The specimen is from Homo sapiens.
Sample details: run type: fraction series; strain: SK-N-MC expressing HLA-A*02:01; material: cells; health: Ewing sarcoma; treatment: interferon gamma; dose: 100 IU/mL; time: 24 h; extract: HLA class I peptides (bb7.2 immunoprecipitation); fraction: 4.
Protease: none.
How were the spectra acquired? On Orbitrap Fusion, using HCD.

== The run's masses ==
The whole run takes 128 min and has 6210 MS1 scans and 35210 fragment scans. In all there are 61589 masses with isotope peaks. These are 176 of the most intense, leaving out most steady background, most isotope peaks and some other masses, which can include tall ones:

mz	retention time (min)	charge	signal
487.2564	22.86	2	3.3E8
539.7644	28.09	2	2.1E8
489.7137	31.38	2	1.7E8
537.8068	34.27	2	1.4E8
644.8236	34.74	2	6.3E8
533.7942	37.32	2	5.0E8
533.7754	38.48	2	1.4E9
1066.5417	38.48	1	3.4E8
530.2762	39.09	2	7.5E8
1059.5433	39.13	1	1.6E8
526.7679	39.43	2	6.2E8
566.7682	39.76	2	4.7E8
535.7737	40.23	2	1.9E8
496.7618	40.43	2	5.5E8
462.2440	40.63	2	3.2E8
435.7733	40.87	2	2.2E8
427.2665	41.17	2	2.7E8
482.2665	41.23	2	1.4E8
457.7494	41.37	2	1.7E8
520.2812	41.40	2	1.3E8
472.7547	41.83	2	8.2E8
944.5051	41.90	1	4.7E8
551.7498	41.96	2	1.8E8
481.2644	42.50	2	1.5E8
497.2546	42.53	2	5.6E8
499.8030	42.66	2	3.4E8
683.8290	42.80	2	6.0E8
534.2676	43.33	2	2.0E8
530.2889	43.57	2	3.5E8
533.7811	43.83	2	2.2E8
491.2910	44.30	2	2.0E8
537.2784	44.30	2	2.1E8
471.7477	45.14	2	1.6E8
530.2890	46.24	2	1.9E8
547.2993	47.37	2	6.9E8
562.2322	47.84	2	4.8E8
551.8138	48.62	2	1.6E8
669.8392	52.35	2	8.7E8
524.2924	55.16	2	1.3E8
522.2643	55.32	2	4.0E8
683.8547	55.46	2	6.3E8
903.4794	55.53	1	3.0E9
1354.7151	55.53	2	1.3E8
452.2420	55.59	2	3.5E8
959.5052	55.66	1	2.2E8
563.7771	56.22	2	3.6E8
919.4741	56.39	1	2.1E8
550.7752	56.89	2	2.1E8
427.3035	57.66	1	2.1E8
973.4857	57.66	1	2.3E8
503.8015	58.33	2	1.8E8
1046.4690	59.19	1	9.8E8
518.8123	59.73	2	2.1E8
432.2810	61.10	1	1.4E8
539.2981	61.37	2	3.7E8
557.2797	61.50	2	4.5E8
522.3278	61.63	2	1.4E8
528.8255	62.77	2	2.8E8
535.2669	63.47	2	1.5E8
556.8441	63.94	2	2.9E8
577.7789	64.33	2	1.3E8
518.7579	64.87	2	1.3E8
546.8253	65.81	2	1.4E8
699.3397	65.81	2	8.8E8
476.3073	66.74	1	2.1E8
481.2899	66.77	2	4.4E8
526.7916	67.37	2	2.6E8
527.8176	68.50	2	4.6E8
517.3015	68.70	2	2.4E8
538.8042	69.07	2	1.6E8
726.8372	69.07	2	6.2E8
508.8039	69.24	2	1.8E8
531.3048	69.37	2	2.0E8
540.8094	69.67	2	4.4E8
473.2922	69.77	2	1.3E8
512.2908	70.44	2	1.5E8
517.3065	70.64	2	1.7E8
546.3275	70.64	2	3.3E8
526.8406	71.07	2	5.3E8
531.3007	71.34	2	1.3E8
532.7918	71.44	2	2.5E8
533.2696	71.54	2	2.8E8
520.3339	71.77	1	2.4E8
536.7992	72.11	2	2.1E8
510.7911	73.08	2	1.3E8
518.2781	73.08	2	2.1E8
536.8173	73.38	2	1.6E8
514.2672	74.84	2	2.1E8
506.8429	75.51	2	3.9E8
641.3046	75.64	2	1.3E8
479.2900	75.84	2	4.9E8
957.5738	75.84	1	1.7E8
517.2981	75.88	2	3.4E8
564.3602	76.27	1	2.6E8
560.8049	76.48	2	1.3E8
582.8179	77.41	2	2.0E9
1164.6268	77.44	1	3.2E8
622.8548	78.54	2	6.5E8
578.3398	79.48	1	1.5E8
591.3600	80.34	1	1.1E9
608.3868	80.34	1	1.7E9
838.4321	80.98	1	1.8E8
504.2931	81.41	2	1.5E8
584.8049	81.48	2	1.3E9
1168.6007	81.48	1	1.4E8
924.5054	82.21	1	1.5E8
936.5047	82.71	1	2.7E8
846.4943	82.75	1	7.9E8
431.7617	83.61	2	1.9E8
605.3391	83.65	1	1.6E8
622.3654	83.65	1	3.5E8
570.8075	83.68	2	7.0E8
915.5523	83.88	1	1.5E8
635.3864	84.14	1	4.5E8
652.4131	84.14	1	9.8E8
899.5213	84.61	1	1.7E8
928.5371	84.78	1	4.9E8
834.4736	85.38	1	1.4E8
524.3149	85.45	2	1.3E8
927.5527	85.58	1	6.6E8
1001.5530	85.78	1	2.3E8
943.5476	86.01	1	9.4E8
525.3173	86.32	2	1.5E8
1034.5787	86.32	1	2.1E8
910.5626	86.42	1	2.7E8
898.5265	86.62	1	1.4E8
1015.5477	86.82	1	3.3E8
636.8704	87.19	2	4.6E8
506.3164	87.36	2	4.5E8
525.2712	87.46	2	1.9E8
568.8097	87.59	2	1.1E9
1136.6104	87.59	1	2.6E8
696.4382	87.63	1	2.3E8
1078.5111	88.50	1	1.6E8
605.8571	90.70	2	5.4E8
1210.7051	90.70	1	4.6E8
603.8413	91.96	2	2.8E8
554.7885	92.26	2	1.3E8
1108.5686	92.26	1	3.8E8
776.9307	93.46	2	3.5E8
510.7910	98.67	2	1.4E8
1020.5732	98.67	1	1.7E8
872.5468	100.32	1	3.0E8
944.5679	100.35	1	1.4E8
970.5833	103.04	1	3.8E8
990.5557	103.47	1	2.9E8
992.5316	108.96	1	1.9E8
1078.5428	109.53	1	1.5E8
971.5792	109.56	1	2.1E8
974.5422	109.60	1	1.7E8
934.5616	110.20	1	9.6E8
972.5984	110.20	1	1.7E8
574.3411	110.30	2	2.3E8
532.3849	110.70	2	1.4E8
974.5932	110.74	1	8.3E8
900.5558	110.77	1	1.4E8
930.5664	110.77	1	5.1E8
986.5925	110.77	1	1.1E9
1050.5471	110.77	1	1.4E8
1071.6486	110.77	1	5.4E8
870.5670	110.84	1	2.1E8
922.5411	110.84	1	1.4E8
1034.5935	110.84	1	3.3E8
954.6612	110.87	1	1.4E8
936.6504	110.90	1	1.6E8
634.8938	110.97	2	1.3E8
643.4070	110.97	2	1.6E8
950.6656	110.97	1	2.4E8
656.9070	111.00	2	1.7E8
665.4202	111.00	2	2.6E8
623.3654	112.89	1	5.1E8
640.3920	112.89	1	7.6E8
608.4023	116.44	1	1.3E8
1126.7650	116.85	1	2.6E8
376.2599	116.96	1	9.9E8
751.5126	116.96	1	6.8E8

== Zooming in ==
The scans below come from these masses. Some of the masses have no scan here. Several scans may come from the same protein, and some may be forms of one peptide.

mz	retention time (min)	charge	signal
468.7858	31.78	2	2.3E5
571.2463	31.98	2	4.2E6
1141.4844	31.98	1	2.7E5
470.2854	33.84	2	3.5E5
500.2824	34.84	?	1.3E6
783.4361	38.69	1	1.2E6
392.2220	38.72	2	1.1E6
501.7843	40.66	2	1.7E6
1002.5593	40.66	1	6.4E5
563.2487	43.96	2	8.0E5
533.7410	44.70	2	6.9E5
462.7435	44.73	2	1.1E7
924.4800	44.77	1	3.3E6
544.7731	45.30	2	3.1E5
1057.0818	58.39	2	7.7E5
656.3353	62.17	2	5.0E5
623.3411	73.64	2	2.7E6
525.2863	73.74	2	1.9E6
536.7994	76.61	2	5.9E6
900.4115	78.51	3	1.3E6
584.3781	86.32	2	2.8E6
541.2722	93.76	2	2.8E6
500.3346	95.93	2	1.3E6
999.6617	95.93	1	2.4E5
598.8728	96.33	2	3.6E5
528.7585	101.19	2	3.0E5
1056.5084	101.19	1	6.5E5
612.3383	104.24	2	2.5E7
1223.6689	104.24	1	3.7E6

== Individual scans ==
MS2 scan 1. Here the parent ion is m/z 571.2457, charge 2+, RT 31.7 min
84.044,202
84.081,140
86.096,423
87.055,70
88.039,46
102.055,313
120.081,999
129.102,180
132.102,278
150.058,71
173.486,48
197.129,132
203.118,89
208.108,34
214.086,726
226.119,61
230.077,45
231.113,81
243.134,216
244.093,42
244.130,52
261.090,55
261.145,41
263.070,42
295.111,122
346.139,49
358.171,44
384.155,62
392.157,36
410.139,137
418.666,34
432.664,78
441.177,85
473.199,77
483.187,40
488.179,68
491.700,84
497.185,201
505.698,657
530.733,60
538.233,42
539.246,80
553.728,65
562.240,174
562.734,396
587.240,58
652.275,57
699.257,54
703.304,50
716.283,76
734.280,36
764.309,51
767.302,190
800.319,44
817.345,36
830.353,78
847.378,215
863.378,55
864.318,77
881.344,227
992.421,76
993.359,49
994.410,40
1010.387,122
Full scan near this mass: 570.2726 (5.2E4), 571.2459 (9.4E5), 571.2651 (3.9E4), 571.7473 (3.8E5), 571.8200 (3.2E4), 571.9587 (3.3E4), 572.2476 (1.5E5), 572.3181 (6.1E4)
Fragment matches:
132.102  y1 +L
261.145  y2 +E
847.378  y7
994.410  y8 +M(ox)
295.111  b2 +FM(ox)
410.139  b3 +D
538.233  b4 +K
652.275  b5 +N
767.302  b6 +D
384.155  b6²⁺
881.344  b7 +N
441.177  b7²⁺
1010.387  b8 +E
505.698  b8²⁺
243.134  y2-H2O
830.353  y7-NH3
231.113  b2-CH4SO
346.139  b3-CH4SO
703.304  b6-CH4SO
817.345  b7-CH4SO
864.318  b7-NH3
432.664  b7-NH3²⁺
993.359  b8-NH3
497.185  b8-NH3²⁺
539.246  p-CH4SO²⁺
562.240  p-H2O²⁺
562.734  p-NH3²⁺
230.077  int(ND)
244.093  int(NE)
244.130  int(DK)
263.070  int(M(ox)D)
358.171  int(DKN)
473.199  int(DKND)
84.044  Imm-E-H2O
84.081  Imm-K-NH3
86.096  Imm-L/I
87.055  Imm-N
88.039  Imm-D
102.055  Imm-E
120.081  Imm-F
Proposed peptide: FM(ox)DKNDNEL, 99%

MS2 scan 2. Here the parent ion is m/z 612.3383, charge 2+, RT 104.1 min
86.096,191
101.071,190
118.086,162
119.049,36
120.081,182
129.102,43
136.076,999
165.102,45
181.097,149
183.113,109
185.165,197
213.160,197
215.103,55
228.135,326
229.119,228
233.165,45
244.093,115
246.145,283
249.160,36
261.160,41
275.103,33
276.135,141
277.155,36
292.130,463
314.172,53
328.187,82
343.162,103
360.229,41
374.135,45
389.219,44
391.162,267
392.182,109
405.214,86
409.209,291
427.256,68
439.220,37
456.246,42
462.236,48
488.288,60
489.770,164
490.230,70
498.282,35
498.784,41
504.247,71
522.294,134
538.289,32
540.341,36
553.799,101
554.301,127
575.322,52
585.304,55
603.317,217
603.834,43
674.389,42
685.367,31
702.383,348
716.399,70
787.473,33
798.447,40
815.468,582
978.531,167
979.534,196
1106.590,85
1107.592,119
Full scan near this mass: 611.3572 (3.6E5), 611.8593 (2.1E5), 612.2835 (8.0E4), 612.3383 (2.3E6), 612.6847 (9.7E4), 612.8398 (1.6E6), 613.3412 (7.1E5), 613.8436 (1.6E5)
Fragment matches:
118.086  y1 +V
246.145  y2 +Q
409.209  y3 +Y
522.294  y4 +I
213.160  b2 +VL
360.229  b3 +F
488.288  b4 +Q
603.317  b5 +D
702.383  b6 +V
815.468  b7 +I
978.531  b8 +Y
1106.590  b9 +Q
228.135  y2-H2O
229.119  y2-NH3
392.182  y3-NH3
585.304  b5-H2O
798.447  b7-NH3
185.165  a2
575.322  a5
674.389  a6
787.473  a7
215.103  int(DV)
233.165  int(LF-CO)
244.093  int(QD)
249.160  int(IY-CO)
261.160  int(LF)
276.135  int(FQ)
277.155  int(IY)
292.130  int(YQ)
328.187  int(DVI)
343.162  int(QDV)
389.219  int(LFQ)
391.162  int(FQD)
405.214  int(IYQ)
456.246  int(QDVI)
490.230  int(FQDV)
504.247  int(LFQD)
86.096  Imm-L/I
101.071  Imm-Q
120.081  Imm-F
136.076  Imm-Y
979.534  b8 13C
Proposed peptide: VLFQDVIYQV, 99%

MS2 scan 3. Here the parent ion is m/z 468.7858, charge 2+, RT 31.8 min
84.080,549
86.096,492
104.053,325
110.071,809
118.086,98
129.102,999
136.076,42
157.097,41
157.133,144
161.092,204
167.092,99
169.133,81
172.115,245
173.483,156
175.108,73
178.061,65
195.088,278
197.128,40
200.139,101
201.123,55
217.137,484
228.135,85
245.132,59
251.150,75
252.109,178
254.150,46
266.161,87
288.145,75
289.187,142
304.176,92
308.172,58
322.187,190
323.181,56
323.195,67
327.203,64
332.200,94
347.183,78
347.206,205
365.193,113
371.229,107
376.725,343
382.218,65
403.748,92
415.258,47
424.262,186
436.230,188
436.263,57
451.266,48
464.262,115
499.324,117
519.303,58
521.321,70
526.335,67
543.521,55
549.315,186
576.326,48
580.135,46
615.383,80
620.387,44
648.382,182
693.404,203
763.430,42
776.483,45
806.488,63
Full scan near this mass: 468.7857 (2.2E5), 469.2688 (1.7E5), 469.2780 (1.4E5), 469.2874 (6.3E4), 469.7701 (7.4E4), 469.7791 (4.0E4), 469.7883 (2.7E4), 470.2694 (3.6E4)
Fragment matches:
161.092  y2 +AA
289.187  y3 +K
615.383  y6 +NLV
376.725  y7²⁺ +H
322.187  b3 +ALH
436.230  b4 +N
549.315  b5 +L
648.382  b6 +V
776.483  b7 +K
424.262  b8²⁺ +A
371.229  y4-NH3
304.176  b3-H2O
415.258  b8-H2O²⁺
157.133  a2
521.321  a5
620.387  a6
327.203  int(NLV)
365.193  int(LHN)
464.262  int(HNLV)
84.080  Imm-K-NH3
86.096  Imm-L/I
110.071  Imm-H
Proposed peptide: ALHNLVKAA, 99%
Looks chimeric with: MLGHKPVGV, charge 2, m/z 469.27; its peaks: y1 118.086, y2 175.108, b2 245.132, y5 499.324, y7 693.404, b7 763.430, y8 806.488

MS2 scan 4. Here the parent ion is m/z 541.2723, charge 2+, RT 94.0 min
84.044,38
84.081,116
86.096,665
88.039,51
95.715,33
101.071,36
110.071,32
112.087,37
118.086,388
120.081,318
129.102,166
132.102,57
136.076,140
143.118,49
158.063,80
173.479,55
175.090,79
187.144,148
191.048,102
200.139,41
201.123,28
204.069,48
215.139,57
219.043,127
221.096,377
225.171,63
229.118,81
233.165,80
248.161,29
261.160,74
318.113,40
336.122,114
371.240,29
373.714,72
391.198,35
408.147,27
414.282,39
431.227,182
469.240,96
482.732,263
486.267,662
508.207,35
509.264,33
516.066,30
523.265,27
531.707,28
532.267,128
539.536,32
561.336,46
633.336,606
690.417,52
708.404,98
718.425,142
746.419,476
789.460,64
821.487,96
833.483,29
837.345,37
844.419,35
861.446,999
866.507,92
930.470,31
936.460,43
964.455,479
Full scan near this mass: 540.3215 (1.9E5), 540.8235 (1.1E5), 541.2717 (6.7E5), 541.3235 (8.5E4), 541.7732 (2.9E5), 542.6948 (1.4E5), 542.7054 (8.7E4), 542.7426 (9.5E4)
Fragment matches:
118.086  y1 +V
221.096  y2 +C
336.122  y3 +D
371.240  b3 +RLT
486.267  b4 +D
633.336  b5 +F
746.419  b6 +L
373.714  b6²⁺
861.446  b7 +D
431.227  b7²⁺
964.455  b8 +C
482.732  b8²⁺
318.113  y3-H2O
469.240  b4-NH3
844.419  b7-NH3
718.425  a6
936.460  a8
532.267  p-H2O²⁺
187.144  int(LT-CO)
191.048  int(DC-CO)
201.123  int(LD-CO)
215.139  int(LT)
219.043  int(DC)
229.118  int(LD)
233.165  int(FL-CO)
261.160  int(FL)
86.096  Imm-L/I
88.039  Imm-D
112.087  Imm-R-NH3
120.081  Imm-F
Proposed peptide: RLTDFLDCV, 99%

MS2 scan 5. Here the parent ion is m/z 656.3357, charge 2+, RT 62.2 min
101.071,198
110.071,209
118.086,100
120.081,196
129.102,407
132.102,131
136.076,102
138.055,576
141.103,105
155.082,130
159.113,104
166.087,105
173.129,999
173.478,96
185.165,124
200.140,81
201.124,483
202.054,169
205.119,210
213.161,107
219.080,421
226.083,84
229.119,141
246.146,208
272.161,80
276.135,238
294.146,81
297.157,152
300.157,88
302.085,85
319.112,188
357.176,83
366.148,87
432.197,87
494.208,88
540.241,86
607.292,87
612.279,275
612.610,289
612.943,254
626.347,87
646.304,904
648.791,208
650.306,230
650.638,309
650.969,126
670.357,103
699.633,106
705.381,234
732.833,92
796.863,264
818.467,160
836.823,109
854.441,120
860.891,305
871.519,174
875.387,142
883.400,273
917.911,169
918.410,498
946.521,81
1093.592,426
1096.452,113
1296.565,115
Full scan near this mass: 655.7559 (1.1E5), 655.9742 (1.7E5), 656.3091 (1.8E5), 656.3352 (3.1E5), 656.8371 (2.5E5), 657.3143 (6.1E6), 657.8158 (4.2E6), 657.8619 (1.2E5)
Fragment matches:
118.086  y1 +V
205.119  y2 +S
705.381  y7
818.467  y8 +I
946.521  y9 +Q
1093.592  y10 +F
219.080  b2 +AM(ox)
366.148  b3 +F
494.208  b4 +Q
607.292  b5 +I
155.082  b2-CH4SO
101.071  Imm-Q
120.081  Imm-F
Proposed peptide: AM(ox)FQIKVGSESV, 99%

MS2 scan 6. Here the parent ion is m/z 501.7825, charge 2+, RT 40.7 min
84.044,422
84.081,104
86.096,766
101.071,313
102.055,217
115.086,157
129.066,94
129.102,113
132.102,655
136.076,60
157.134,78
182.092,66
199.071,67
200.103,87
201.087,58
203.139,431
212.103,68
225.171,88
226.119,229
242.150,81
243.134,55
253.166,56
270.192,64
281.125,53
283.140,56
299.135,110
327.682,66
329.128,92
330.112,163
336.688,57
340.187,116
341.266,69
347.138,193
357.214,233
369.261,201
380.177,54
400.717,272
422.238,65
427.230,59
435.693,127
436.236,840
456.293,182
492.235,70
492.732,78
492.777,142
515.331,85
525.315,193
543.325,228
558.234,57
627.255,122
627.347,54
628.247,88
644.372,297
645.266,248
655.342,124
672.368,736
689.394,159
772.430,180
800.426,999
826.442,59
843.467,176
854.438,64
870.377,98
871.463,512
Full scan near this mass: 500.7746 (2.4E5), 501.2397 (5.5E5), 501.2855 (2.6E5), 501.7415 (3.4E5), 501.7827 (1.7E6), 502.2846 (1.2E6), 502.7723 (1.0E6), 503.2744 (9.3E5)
Fragment matches:
132.102  y1 +L
203.139  y2 +A
270.192  b2 +RL
369.261  b3 +V
456.293  b4 +S
543.325  b5 +S
672.368  b6 +E
336.688  b6²⁺
800.426  b7 +Q
400.717  b7²⁺
871.463  b8 +A
436.236  b8²⁺
253.166  b2-NH3
525.315  b5-H2O
655.342  b6-NH3
327.682  b6-H2O²⁺
854.438  b8-NH3
427.230  b8-H2O²⁺
341.266  a3
515.331  a5
644.372  a6
772.430  a7
843.467  a8
492.777  p-H2O²⁺
84.044  Imm-E-H2O
86.096  Imm-L/I
101.071  Imm-Q
102.055  Imm-E
Proposed peptide: RLVSSEQAL, 99%
Looks chimeric with: QAM(ox)PNSPQL, charge 2, m/z 501.24; its peaks: b2 200.103, b3 347.138, y3 357.214, b5 558.234, b6 645.266, b8 870.377

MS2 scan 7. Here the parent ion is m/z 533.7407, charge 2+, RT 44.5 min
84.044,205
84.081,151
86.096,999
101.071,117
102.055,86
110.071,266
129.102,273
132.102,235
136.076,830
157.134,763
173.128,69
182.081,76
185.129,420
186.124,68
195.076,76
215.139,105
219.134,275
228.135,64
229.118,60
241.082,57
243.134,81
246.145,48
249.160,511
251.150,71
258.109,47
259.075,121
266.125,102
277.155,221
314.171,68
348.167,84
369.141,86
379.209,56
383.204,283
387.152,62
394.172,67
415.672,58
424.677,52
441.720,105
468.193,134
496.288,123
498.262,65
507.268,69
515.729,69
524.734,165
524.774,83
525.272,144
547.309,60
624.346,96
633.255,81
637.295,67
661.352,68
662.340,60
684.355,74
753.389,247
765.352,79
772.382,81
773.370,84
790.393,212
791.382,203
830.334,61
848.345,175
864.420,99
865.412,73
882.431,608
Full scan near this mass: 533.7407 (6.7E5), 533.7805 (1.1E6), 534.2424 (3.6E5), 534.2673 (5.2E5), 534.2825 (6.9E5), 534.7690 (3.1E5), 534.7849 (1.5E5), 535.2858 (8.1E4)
Fragment matches:
132.102  y1 +L
219.134  y2 +S
791.382  y7
633.255  b5
848.345  b7 +SQ
773.370  y7-H2O
259.075  b2-NH3
830.334  b7-H2O
101.071  a1
524.734  p-H2O²⁺
84.044  Imm-E-H2O
86.096  Imm-L/I
102.055  Imm-E
Proposed peptide: QM(ox)IDESQSL, 85%
Looks chimeric with: ALEEQLHQV, charge 2, m/z 533.78; its peaks: b2 185.129, y2 246.145, b3 314.171, y3 383.204, y4 496.288, y5 624.346, b6 684.355, y6 753.389, y7 882.431

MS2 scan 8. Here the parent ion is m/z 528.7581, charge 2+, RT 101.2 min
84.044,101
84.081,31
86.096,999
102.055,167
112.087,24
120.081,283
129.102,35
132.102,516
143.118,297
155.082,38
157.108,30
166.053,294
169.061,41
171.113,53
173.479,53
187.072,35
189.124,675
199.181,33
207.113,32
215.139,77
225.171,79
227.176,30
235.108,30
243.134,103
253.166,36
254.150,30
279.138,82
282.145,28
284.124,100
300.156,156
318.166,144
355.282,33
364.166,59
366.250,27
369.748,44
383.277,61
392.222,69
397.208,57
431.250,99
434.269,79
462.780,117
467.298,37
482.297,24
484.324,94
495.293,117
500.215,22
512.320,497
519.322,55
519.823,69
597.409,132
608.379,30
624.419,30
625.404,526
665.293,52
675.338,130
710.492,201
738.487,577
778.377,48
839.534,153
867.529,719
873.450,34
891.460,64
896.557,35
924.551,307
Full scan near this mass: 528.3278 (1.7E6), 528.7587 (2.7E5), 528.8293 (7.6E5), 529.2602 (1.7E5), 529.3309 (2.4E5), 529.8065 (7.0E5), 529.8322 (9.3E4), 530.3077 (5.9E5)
Fragment matches:
166.053  y1 +M(ox)
279.138  y2 +L
392.222  y3 +L
675.338  y6 +PGE
235.108  b2 +FS
665.293  b6
778.377  b7 +L
891.460  b8 +L
215.139  y2-CH4SO
364.166  b3-H2O
873.450  b8-H2O
207.113  a2
282.145  int(GEL-H2O)
284.124  int(PGE)
300.156  int(GEL)
397.208  int(PGEL)
84.044  Imm-E-H2O
86.096  Imm-L/I
102.055  Imm-E
120.081  Imm-F
Proposed peptide: FSFPGELLM(ox), 99%
Looks chimeric with: RLLEILEGL, charge 2, m/z 528.33; its peaks: y1 132.102, y2 189.124, y3 318.166, b3 383.277, y4 431.250, b4 512.320, b5 625.404, b6 738.487, b7 867.529, b8 924.551

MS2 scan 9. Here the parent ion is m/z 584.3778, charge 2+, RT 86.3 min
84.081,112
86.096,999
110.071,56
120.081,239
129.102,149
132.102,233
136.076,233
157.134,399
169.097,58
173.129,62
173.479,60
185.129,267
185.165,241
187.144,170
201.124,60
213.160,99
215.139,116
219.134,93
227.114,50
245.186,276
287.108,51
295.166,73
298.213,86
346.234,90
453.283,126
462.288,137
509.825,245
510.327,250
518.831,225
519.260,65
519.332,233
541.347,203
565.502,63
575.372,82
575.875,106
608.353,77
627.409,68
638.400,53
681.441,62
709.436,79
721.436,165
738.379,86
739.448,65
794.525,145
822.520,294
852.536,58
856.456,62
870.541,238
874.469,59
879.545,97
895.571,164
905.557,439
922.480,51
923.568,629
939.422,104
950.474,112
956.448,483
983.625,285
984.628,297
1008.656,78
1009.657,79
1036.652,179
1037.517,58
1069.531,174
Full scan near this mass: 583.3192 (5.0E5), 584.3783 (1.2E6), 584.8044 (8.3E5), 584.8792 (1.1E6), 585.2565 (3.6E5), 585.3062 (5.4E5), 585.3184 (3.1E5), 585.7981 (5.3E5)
Fragment matches:
132.102  y1 +L
245.186  y2 +L
346.234  y3 +T
627.409  y6 +PAL
870.541  y8 +SR
983.625  y9 +L
185.129  b2 +AL
298.213  b3 +L
541.347  b5 +SR
638.400  b6 +P
709.436  b7 +A
822.520  b8 +L
923.568  b9 +T
462.288  b9²⁺
1036.652  b10 +L
518.831  b10²⁺
852.536  y8-H2O
905.557  b9-H2O
453.283  b9-H2O²⁺
509.825  b10-H2O²⁺
157.134  a2
681.441  a7
794.525  a8
895.571  a9
1008.656  a10
575.372  p-H2O²⁺
169.097  int(PA)
173.129  int(LS-CO)
187.144  int(LT-CO)
201.124  int(LS)
215.139  int(LT)
86.096  Imm-L/I
510.327  b10-H2O²⁺ 13C
519.332  b10²⁺ 13C
575.875  p-H2O²⁺ 13C
984.628  y9 13C
1009.657  a10 13C
Proposed peptide: ALLSRPALTLL, 99%

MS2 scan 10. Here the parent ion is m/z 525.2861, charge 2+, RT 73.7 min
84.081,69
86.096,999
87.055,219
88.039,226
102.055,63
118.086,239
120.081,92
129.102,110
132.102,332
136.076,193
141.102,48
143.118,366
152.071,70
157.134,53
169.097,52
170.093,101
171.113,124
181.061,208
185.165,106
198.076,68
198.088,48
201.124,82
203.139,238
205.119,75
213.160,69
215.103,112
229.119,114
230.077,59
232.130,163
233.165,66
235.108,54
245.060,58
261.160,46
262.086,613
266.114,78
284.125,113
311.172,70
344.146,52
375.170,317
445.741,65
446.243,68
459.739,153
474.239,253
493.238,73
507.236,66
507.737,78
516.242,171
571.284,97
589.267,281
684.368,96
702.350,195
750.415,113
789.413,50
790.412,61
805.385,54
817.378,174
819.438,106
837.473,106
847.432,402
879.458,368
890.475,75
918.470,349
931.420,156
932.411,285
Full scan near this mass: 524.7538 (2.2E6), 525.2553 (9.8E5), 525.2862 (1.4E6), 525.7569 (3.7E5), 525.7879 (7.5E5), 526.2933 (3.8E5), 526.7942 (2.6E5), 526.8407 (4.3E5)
Fragment matches:
132.102  y1 +L
203.139  y2 +A
750.415  y6
879.458  y7 +E
171.113  b2 +GL
571.284  b5 +EDR
684.368  b6 +L
847.432  b7 +Y
918.470  b8 +A
459.739  b8²⁺
143.118  a2
819.438  a7
890.475  a8
86.096  Imm-L/I
88.039  Imm-D
102.055  Imm-E
136.076  Imm-Y
Proposed peptide: GLEDRLYAL, 99%
Looks chimeric with: NM(ox)IVDLDNV, charge 2, m/z 524.75; its peaks: y1 118.086, y2 232.130, b2 262.086, b3 375.170, b4 474.239, b5 589.267, b6 702.350, b7 817.378, b8 931.420

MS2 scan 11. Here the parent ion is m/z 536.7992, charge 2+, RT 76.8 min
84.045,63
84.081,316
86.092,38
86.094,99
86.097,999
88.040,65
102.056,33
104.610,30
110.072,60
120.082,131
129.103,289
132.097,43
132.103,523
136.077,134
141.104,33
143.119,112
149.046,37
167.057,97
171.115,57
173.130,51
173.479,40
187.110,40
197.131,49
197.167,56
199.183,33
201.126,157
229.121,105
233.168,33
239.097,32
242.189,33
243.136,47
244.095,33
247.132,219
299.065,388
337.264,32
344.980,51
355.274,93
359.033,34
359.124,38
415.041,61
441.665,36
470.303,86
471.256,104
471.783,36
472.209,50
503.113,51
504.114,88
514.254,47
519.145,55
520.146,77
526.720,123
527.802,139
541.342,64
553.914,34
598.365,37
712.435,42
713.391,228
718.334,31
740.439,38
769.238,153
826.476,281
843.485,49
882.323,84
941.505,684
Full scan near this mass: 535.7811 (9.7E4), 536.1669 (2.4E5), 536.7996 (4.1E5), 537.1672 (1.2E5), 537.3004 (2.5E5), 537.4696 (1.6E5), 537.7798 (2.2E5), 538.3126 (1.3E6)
Fragment matches:
132.103  y1 +I
247.132  y2 +D
718.334  y7
242.189  b2 +KL
355.274  b3 +L
470.303  b4 +D
541.342  b5 +A
598.365  b6 +G
713.391  b7 +D
826.476  b8 +L
941.505  b9 +D
471.256  b9²⁺
229.121  y2-H2O
514.254  y5-H2O
337.264  b3-H2O
527.802  p-H2O²⁺
244.095  int(DAG)
359.124  int(DAGD)
84.081  Imm-K-NH3
86.097  Imm-L/I
88.040  Imm-D
Proposed peptide: KLLDAGDLDI, 99%

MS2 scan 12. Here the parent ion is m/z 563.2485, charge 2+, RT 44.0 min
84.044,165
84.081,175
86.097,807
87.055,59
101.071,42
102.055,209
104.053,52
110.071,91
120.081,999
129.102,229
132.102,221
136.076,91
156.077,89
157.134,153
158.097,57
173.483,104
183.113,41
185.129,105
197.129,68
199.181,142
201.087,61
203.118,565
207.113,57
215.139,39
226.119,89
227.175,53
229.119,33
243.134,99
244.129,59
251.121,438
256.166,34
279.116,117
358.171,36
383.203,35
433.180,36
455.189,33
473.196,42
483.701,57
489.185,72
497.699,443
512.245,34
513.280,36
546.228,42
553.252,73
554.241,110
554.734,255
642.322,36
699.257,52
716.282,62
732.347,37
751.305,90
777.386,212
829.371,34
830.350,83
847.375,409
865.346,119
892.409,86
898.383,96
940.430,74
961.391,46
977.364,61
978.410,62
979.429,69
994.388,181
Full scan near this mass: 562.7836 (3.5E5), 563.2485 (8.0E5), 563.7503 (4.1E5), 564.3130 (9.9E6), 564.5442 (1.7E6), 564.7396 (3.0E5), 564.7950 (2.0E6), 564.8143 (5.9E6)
Against scan 1, the neutral mass is about 15.99 Da lighter. The peaks in common include that scan's y1 and y7. Shifted by that mass, divided by the ion's charge: that scan's b2 to 279.116, b6 to 751.305, b7 to 865.346, b7²⁺ to 433.180, b8 to 994.388.
Fragment matches:
132.102  y1 +L
732.347  y6
847.375  y7 +D
978.410  y8 +M
279.116  b2 +FM
751.305  b6
865.346  b7 +N
433.180  b7²⁺
994.388  b8 +E
497.699  b8²⁺
243.134  y2-H2O
829.371  y7-H2O
830.350  y7-NH3
961.391  y8-NH3
977.364  b8-NH3
489.185  b8-NH3²⁺
251.121  a2
554.241  p-H2O²⁺
554.734  p-NH3²⁺
244.129  int(DK)
358.171  int(DKN)
473.196  int(DKND)
84.044  Imm-E-H2O
84.081  Imm-K-NH3
86.097  Imm-L/I
87.055  Imm-N
102.055  Imm-E
104.053  Imm-M
120.081  Imm-F
Proposed peptide: FMDKNDNEL, 99%
Looks chimeric with: ALAEEVEQVH, charge 2, m/z 562.78; its peaks: y1 156.077, b2 185.129, b3 256.166, y3 383.203, y4 512.245, y8 940.430

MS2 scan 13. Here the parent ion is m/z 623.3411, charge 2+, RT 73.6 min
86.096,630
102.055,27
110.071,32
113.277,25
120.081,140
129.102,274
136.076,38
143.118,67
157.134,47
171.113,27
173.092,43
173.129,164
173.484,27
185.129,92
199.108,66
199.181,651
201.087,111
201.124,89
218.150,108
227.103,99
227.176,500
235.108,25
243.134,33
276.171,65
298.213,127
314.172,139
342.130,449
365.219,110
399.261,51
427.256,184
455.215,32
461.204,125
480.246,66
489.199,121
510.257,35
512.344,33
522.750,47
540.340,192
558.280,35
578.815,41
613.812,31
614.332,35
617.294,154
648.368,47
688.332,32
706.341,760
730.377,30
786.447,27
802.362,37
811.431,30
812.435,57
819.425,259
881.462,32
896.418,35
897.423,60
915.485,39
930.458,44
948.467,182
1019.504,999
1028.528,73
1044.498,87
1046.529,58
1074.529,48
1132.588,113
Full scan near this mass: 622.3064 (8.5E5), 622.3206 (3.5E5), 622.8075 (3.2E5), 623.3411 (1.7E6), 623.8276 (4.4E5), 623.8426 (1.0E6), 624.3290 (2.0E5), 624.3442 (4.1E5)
Fragment matches:
218.150  y2 +KA
365.219  y3 +F
480.246  y4 +D
706.341  y6 +PE
819.425  y7 +L
948.467  y8 +E
1019.504  y9 +A
510.257  y9²⁺
1132.588  y10 +L
227.176  b2 +IL
298.213  b3 +A
427.256  b4 +E
540.340  b5 +L
881.462  b8 +PED
1028.528  b9 +F
578.815  b10²⁺ +K
201.124  y2-NH3
688.332  y6-H2O
930.458  y8-H2O
558.280  y10-NH3²⁺
199.181  a2
399.261  a4
512.344  a5
614.332  p-H2O²⁺
157.134  int(LA-CO)
173.092  int(AE-CO)
185.129  int(LA)
199.108  int(PE-CO)
201.087  int(AE)
227.103  int(PE)
243.134  int(EL)
276.171  int(FK)
314.172  int(LAE)
342.130  int(PED)
455.215  int(LPED)
489.199  int(PEDF)
617.294  int(PEDFK)
86.096  Imm-L/I
102.055  Imm-E
120.081  Imm-F
Proposed peptide: ILAELPEDFKA, 99%

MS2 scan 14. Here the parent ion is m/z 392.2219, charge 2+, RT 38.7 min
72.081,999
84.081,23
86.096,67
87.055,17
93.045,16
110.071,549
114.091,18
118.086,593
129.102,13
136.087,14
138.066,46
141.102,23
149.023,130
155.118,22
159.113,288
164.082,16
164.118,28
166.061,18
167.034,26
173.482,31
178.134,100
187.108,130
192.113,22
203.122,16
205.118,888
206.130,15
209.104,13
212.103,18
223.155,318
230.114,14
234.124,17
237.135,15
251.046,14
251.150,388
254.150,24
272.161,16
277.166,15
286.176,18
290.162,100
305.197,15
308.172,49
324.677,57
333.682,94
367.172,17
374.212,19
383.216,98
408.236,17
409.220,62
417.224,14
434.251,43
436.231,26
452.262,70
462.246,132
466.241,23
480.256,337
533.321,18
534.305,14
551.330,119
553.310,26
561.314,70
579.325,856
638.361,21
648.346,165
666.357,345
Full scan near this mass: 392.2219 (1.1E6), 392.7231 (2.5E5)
Fragment matches:
118.086  y1 +V
205.118  y2 +S
251.150  b2 +HL
308.172  b3 +G
409.220  b4 +T
480.256  b5 +A
579.325  b6 +V
666.357  b7 +S
333.682  b7²⁺
187.108  y2-H2O
286.176  y3-H2O
462.246  b5-H2O
561.314  b6-H2O
648.346  b7-H2O
324.677  b7-H2O²⁺
223.155  a2
452.262  a5
551.330  a6
638.361  a7
383.216  p-H2O²⁺
212.103  int(GTA-H2O)
230.114  int(GTA)
254.150  int(LGT-H2O)
272.161  int(LGT)
72.081  Imm-V
86.096  Imm-L/I
110.071  Imm-H
Proposed peptide: HLGTAVSV, 99%

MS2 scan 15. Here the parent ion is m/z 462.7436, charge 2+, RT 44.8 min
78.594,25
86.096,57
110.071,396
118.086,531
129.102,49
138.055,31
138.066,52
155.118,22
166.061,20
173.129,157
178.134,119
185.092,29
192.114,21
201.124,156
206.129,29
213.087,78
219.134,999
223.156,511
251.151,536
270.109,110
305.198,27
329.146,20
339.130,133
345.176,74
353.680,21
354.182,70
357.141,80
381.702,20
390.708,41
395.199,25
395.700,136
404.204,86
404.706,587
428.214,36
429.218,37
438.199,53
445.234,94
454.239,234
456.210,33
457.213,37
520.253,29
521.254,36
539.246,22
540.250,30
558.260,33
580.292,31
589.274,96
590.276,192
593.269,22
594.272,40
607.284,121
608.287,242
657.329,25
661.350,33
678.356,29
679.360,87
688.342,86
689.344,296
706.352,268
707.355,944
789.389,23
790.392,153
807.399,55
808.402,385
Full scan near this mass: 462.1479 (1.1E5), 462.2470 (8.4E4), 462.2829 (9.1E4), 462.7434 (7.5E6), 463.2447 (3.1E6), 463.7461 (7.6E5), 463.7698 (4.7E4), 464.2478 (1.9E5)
Fragment matches:
118.086  y1 +V
219.134  y2 +T
251.151  b2 +HL
520.253  b5 +PDG
607.284  b6 +S
706.352  b7 +V
353.680  b7²⁺
807.399  b8 +T
404.204  b8²⁺
201.124  y2-H2O
589.274  b6-H2O
688.342  b7-H2O
789.389  b8-H2O
395.199  b8-H2O²⁺
223.156  a2
678.356  a7
185.092  int(PD-CO)
213.087  int(PD)
270.109  int(PDG)
345.176  int(GSVT)
357.141  int(PDGS)
456.210  int(PDGSV)
86.096  Imm-L/I
110.071  Imm-H
Proposed peptide: HLPDGSVTV, 99%

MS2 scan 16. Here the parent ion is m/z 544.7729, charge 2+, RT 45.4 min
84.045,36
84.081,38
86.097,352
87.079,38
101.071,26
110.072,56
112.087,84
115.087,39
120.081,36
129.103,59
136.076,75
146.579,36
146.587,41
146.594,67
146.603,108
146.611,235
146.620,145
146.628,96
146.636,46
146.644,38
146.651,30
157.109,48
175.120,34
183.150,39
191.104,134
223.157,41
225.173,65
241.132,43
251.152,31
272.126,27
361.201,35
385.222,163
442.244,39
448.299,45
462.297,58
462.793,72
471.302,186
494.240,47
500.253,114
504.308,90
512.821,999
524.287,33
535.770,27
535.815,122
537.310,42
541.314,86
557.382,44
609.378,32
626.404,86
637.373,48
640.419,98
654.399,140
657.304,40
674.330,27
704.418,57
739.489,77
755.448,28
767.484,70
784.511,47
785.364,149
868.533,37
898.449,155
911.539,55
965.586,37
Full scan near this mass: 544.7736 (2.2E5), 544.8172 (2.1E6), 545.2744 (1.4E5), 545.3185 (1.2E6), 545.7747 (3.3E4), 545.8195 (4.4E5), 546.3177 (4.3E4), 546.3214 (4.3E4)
Fragment matches:
191.104  y2 +TA
251.152  b2 +HI
494.240  b4 +QD
657.304  b5 +Y
785.364  b6 +Q
898.449  b7 +I
500.253  b8²⁺ +T
361.201  b3-H2O
223.157  a2
535.770  p-H2O²⁺
84.045  Imm-Q-NH3
86.097  Imm-L/I
101.071  Imm-Q
110.072  Imm-H
136.076  Imm-Y
Proposed peptide: HIQDYQITA, 99%
Looks chimeric with: RIDGVLIRM(ox), charge 2, m/z 544.82; its peaks: b3 385.222, b4 442.244, b5 541.314, b6 654.399, y6 704.418, b7 767.484

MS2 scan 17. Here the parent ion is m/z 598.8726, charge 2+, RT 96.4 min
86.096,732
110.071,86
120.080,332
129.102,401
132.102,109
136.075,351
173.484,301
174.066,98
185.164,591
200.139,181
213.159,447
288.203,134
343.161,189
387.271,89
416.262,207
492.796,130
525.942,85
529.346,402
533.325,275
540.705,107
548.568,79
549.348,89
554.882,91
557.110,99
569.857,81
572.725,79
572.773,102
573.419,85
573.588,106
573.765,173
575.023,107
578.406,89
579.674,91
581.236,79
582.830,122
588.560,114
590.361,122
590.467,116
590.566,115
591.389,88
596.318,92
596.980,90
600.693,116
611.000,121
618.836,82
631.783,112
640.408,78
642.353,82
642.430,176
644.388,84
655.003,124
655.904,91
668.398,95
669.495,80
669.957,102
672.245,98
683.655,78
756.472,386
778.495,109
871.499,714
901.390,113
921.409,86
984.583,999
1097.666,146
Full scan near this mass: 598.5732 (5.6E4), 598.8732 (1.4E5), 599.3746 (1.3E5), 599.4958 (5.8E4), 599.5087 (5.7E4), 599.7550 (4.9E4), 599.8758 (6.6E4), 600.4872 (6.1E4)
Fragment matches:
132.102  y1 +I
288.203  y2 +R
416.262  y3 +Q
529.346  y4 +L
642.430  y5 +I
756.472  y6 +N
871.499  y7 +D
984.583  y8 +L
492.796  y8²⁺
1097.666  y9 +L
213.159  b2 +VL
668.398  b6
533.325  b9²⁺ +LQR
185.164  a2
640.408  a6
590.361  p-NH3²⁺
343.161  int(LDN)
86.096  Imm-L/I
Proposed peptide: VLLDNILQRI, 99%

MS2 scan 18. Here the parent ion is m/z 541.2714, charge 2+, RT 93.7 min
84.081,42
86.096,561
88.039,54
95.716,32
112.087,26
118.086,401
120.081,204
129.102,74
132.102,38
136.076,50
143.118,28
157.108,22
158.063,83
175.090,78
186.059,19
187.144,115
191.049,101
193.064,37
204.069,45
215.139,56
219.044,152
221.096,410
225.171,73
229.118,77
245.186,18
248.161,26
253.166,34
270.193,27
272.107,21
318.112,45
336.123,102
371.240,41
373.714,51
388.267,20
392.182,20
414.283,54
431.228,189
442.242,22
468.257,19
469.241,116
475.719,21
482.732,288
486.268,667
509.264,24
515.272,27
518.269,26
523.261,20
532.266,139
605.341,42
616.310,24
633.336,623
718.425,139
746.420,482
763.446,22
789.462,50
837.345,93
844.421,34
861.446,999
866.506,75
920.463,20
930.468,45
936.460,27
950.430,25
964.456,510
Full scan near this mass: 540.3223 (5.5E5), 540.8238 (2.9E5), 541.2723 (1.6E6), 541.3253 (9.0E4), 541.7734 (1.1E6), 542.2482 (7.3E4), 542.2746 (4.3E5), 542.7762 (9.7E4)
Same precursor as scan 4 and at about the same time. Shared peaks include that scan's b6²⁺, b7, b7²⁺, b8, b8²⁺, y1, y2 and y3.
Fragment matches:
118.086  y1 +V
221.096  y2 +C
336.123  y3 +D
270.193  b2 +RL
371.240  b3 +T
486.268  b4 +D
633.336  b5 +F
746.420  b6 +L
373.714  b6²⁺
861.446  b7 +D
431.228  b7²⁺
964.456  b8 +C
482.732  b8²⁺
318.112  y3-H2O
253.166  b2-NH3
468.257  b4-H2O
469.241  b4-NH3
616.310  b5-NH3
844.421  b7-NH3
605.341  a5
718.425  a6
936.460  a8
532.266  p-H2O²⁺
187.144  int(LT-CO)
191.049  int(DC-CO)
215.139  int(LT)
219.044  int(DC)
229.118  int(LD)
86.096  Imm-L/I
88.039  Imm-D
112.087  Imm-R-NH3
120.081  Imm-F
Proposed peptide: RLTDFLDCV, 99%

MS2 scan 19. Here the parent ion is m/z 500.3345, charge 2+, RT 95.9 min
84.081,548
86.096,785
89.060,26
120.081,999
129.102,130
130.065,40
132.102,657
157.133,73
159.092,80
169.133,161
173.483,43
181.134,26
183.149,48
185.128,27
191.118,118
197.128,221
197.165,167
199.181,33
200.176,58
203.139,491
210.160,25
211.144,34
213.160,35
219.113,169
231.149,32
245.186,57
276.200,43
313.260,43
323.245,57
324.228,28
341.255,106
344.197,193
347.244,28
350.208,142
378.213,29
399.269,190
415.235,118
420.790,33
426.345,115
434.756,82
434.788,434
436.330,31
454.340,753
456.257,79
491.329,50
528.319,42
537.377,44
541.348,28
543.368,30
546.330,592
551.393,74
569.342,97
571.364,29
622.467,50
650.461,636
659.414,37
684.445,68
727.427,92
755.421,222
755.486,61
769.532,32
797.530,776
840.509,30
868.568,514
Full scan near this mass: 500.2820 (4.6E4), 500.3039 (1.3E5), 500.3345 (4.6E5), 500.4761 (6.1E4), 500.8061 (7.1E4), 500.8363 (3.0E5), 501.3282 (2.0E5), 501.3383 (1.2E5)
Fragment matches:
132.102  y1 +L
203.139  y2 +A
350.208  y3 +F
546.330  y5 +PV
659.414  y6 +I
341.255  b3 +KVL
454.340  b4 +I
551.393  b5 +P
276.200  b5²⁺
650.461  b6 +V
797.530  b7 +F
399.269  b7²⁺
868.568  b8 +A
434.788  b8²⁺
185.128  y2-H2O
210.160  b2-H2O
211.144  b2-NH3
323.245  b3-H2O
324.228  b3-NH3
436.330  b4-H2O
200.176  a2
313.260  a3
426.345  a4
622.467  a6
769.532  a7
491.329  p-H2O²⁺
169.133  int(PV-CO)
191.118  int(FA-CO)
197.128  int(PV)
213.160  int(VL)
219.113  int(FA)
344.197  int(PVF)
415.235  int(PVFA)
84.081  Imm-K-NH3
86.096  Imm-L/I
120.081  Imm-F
Proposed peptide: KVLIPVFAL, 99%

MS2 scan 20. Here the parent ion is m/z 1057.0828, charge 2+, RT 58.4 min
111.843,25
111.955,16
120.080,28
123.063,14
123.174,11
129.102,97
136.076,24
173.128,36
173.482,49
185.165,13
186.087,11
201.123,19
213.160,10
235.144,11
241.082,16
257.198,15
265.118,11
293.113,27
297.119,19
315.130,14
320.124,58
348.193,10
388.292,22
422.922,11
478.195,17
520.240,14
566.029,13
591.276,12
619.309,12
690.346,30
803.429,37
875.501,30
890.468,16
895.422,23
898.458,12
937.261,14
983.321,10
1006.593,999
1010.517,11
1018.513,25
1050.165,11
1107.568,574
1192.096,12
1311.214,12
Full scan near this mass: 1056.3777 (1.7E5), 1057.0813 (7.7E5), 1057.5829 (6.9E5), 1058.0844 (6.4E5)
Fragment matches: -
Proposed peptide: no peptide assigned

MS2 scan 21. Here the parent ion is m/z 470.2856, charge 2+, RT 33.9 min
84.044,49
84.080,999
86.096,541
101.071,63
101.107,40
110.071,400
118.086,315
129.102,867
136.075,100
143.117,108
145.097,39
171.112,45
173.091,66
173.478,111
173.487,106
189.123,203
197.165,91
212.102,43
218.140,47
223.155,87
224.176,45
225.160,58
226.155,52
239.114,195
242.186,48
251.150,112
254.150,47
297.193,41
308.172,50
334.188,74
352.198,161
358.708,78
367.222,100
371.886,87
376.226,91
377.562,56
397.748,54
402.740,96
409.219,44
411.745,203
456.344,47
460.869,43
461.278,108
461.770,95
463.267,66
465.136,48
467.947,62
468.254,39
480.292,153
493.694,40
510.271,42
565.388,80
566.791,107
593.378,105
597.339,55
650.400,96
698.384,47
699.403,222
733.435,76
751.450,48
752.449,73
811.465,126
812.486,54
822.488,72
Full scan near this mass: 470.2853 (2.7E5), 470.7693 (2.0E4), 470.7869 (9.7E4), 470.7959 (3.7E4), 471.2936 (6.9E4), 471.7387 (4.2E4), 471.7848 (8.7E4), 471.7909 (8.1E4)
Fragment matches:
118.086  y1 +V
189.123  y2 +A
597.339  y6
698.384  y7 +T
811.465  y8 +L
242.186  b2 +KL
480.292  b4 +TH
593.378  b5 +L
297.193  b5²⁺
650.400  b6 +G
751.450  b7 +T
376.226  b7²⁺
822.488  b8 +A
411.745  b8²⁺
171.112  y2-H2O
224.176  b2-H2O
225.160  b2-NH3
463.267  b4-NH3
733.435  b7-H2O
367.222  b7-H2O²⁺
402.740  b8-H2O²⁺
101.107  a1
461.278  p-H2O²⁺
461.770  p-NH3²⁺
145.097  int(TA-CO)
173.091  int(TA)
223.155  int(HL-CO)
239.114  int(TH)
251.150  int(HL)
308.172  int(HLG)
334.188  int(LTH-H2O)
352.198  int(LTH)
409.219  int(THLG)
84.080  Imm-K-NH3
86.096  Imm-L/I
110.071  Imm-H
Proposed peptide: KLTHLGTAV, 99%

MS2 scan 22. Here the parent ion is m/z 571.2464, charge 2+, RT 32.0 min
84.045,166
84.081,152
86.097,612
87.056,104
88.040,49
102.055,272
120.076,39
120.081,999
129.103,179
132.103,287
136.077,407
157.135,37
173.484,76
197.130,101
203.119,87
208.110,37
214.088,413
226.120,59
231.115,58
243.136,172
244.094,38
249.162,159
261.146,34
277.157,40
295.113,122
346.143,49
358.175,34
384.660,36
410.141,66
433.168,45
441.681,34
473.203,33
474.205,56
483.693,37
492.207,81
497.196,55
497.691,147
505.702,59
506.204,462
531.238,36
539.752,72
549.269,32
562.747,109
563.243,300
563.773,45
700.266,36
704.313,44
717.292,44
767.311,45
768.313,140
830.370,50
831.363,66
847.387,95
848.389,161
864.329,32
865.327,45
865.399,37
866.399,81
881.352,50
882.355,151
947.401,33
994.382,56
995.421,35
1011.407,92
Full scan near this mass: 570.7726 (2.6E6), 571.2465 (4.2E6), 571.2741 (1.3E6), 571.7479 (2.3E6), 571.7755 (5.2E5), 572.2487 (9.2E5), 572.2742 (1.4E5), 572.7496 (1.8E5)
Same precursor as scan 1 and at about the same time. Recurring here: scan 1's b2, b3, b6, b7, b8²⁺, y1, y2 and y7.
Fragment matches:
132.103  y1 +L
261.146  y2 +E
847.387  y7
295.113  b2 +FM(ox)
410.141  b3 +D
767.311  b6 +KND
881.352  b7 +N
505.702  b8²⁺ +E
243.136  y2-H2O
231.115  b2-CH4SO
346.143  b3-CH4SO
864.329  b7-NH3
358.175  int(DKN)
473.203  int(DKND)
84.045  Imm-E-H2O
84.081  Imm-K-NH3
86.097  Imm-L/I
87.056  Imm-N
88.040  Imm-D
102.055  Imm-E
120.081  Imm-F
Proposed peptide: FM(ox)DKNDNEL, 99%

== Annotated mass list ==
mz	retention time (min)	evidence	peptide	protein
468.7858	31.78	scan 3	ALHNLVKAA	RB1CC1
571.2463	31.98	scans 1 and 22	FM(ox)DKNDNEL	CTDSPL2
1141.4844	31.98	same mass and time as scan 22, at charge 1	FM(ox)DKNDNEL	CTDSPL2
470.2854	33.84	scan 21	KLTHLGTAV	RB1CC1
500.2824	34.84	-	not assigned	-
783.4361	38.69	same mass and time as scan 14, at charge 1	HLGTAVSV	RB1CC1
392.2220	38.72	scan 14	HLGTAVSV	RB1CC1
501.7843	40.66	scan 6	RLVSSEQAL	INTS11
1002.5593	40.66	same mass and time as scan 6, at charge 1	RLVSSEQAL	INTS11
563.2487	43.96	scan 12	FMDKNDNEL	CTDSPL2
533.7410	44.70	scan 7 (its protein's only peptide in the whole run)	QM(ox)IDESQSL	CFB (rests on one peptide)
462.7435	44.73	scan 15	HLPDGSVTV	INTS11
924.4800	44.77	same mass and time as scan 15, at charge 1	HLPDGSVTV	INTS11
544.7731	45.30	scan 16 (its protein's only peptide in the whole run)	HIQDYQITA	EDIL3 (rests on one peptide)
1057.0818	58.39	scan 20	not assigned	-
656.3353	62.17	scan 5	AM(ox)FQIKVGSESV	INTS11
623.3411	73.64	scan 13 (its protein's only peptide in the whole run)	ILAELPEDFKA	DDX60L (rests on one peptide)
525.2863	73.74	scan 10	GLEDRLYAL	RB1CC1
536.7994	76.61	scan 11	KLLDAGDLDI	HIF1A
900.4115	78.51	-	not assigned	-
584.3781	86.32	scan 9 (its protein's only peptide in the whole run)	ALLSRPALTLL	PLA2G12A (rests on one peptide)
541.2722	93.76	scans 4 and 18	RLTDFLDCV	INTS11
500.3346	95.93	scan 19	KVLIPVFAL	INTS11
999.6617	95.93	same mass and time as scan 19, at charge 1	KVLIPVFAL	INTS11
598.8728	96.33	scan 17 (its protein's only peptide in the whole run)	VLLDNILQRI	MGAT5 (rests on one peptide)
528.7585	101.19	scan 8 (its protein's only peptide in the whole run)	FSFPGELLM(ox)	SLC1A6 (or a close relative) (rests on one peptide)
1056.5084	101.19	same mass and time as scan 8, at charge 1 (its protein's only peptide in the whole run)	FSFPGELLM(ox)	SLC1A6 (or a close relative) (rests on one peptide)
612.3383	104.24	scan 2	VLFQDVIYQV	CTDSPL2
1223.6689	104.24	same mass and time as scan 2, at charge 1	VLFQDVIYQV	CTDSPL2

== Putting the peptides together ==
- Scans 1, 2, 12 and 22: 2 peptides of CTD small phosphatase-like protein 2 (CTDSPL2, Q05D32). These scans cover residues 315-324 and 424-432 of its 466 residues.
- Scans 3, 10, 14 and 21: 4 peptides of RB1-inducible coiled-coil protein 1 (RB1CC1, Q8TDY2). These scans cover residues 188-198, 364-372 and 614-622 of its 1594 residues.
- Scans 4, 5, 6, 15, 18 and 19: 5 peptides of Integrator complex subunit 11 (INTS11, Q5TA45). These scans cover residues 56-64, 162-173, 234-242, 491-499 and 545-553 of its 600 residues.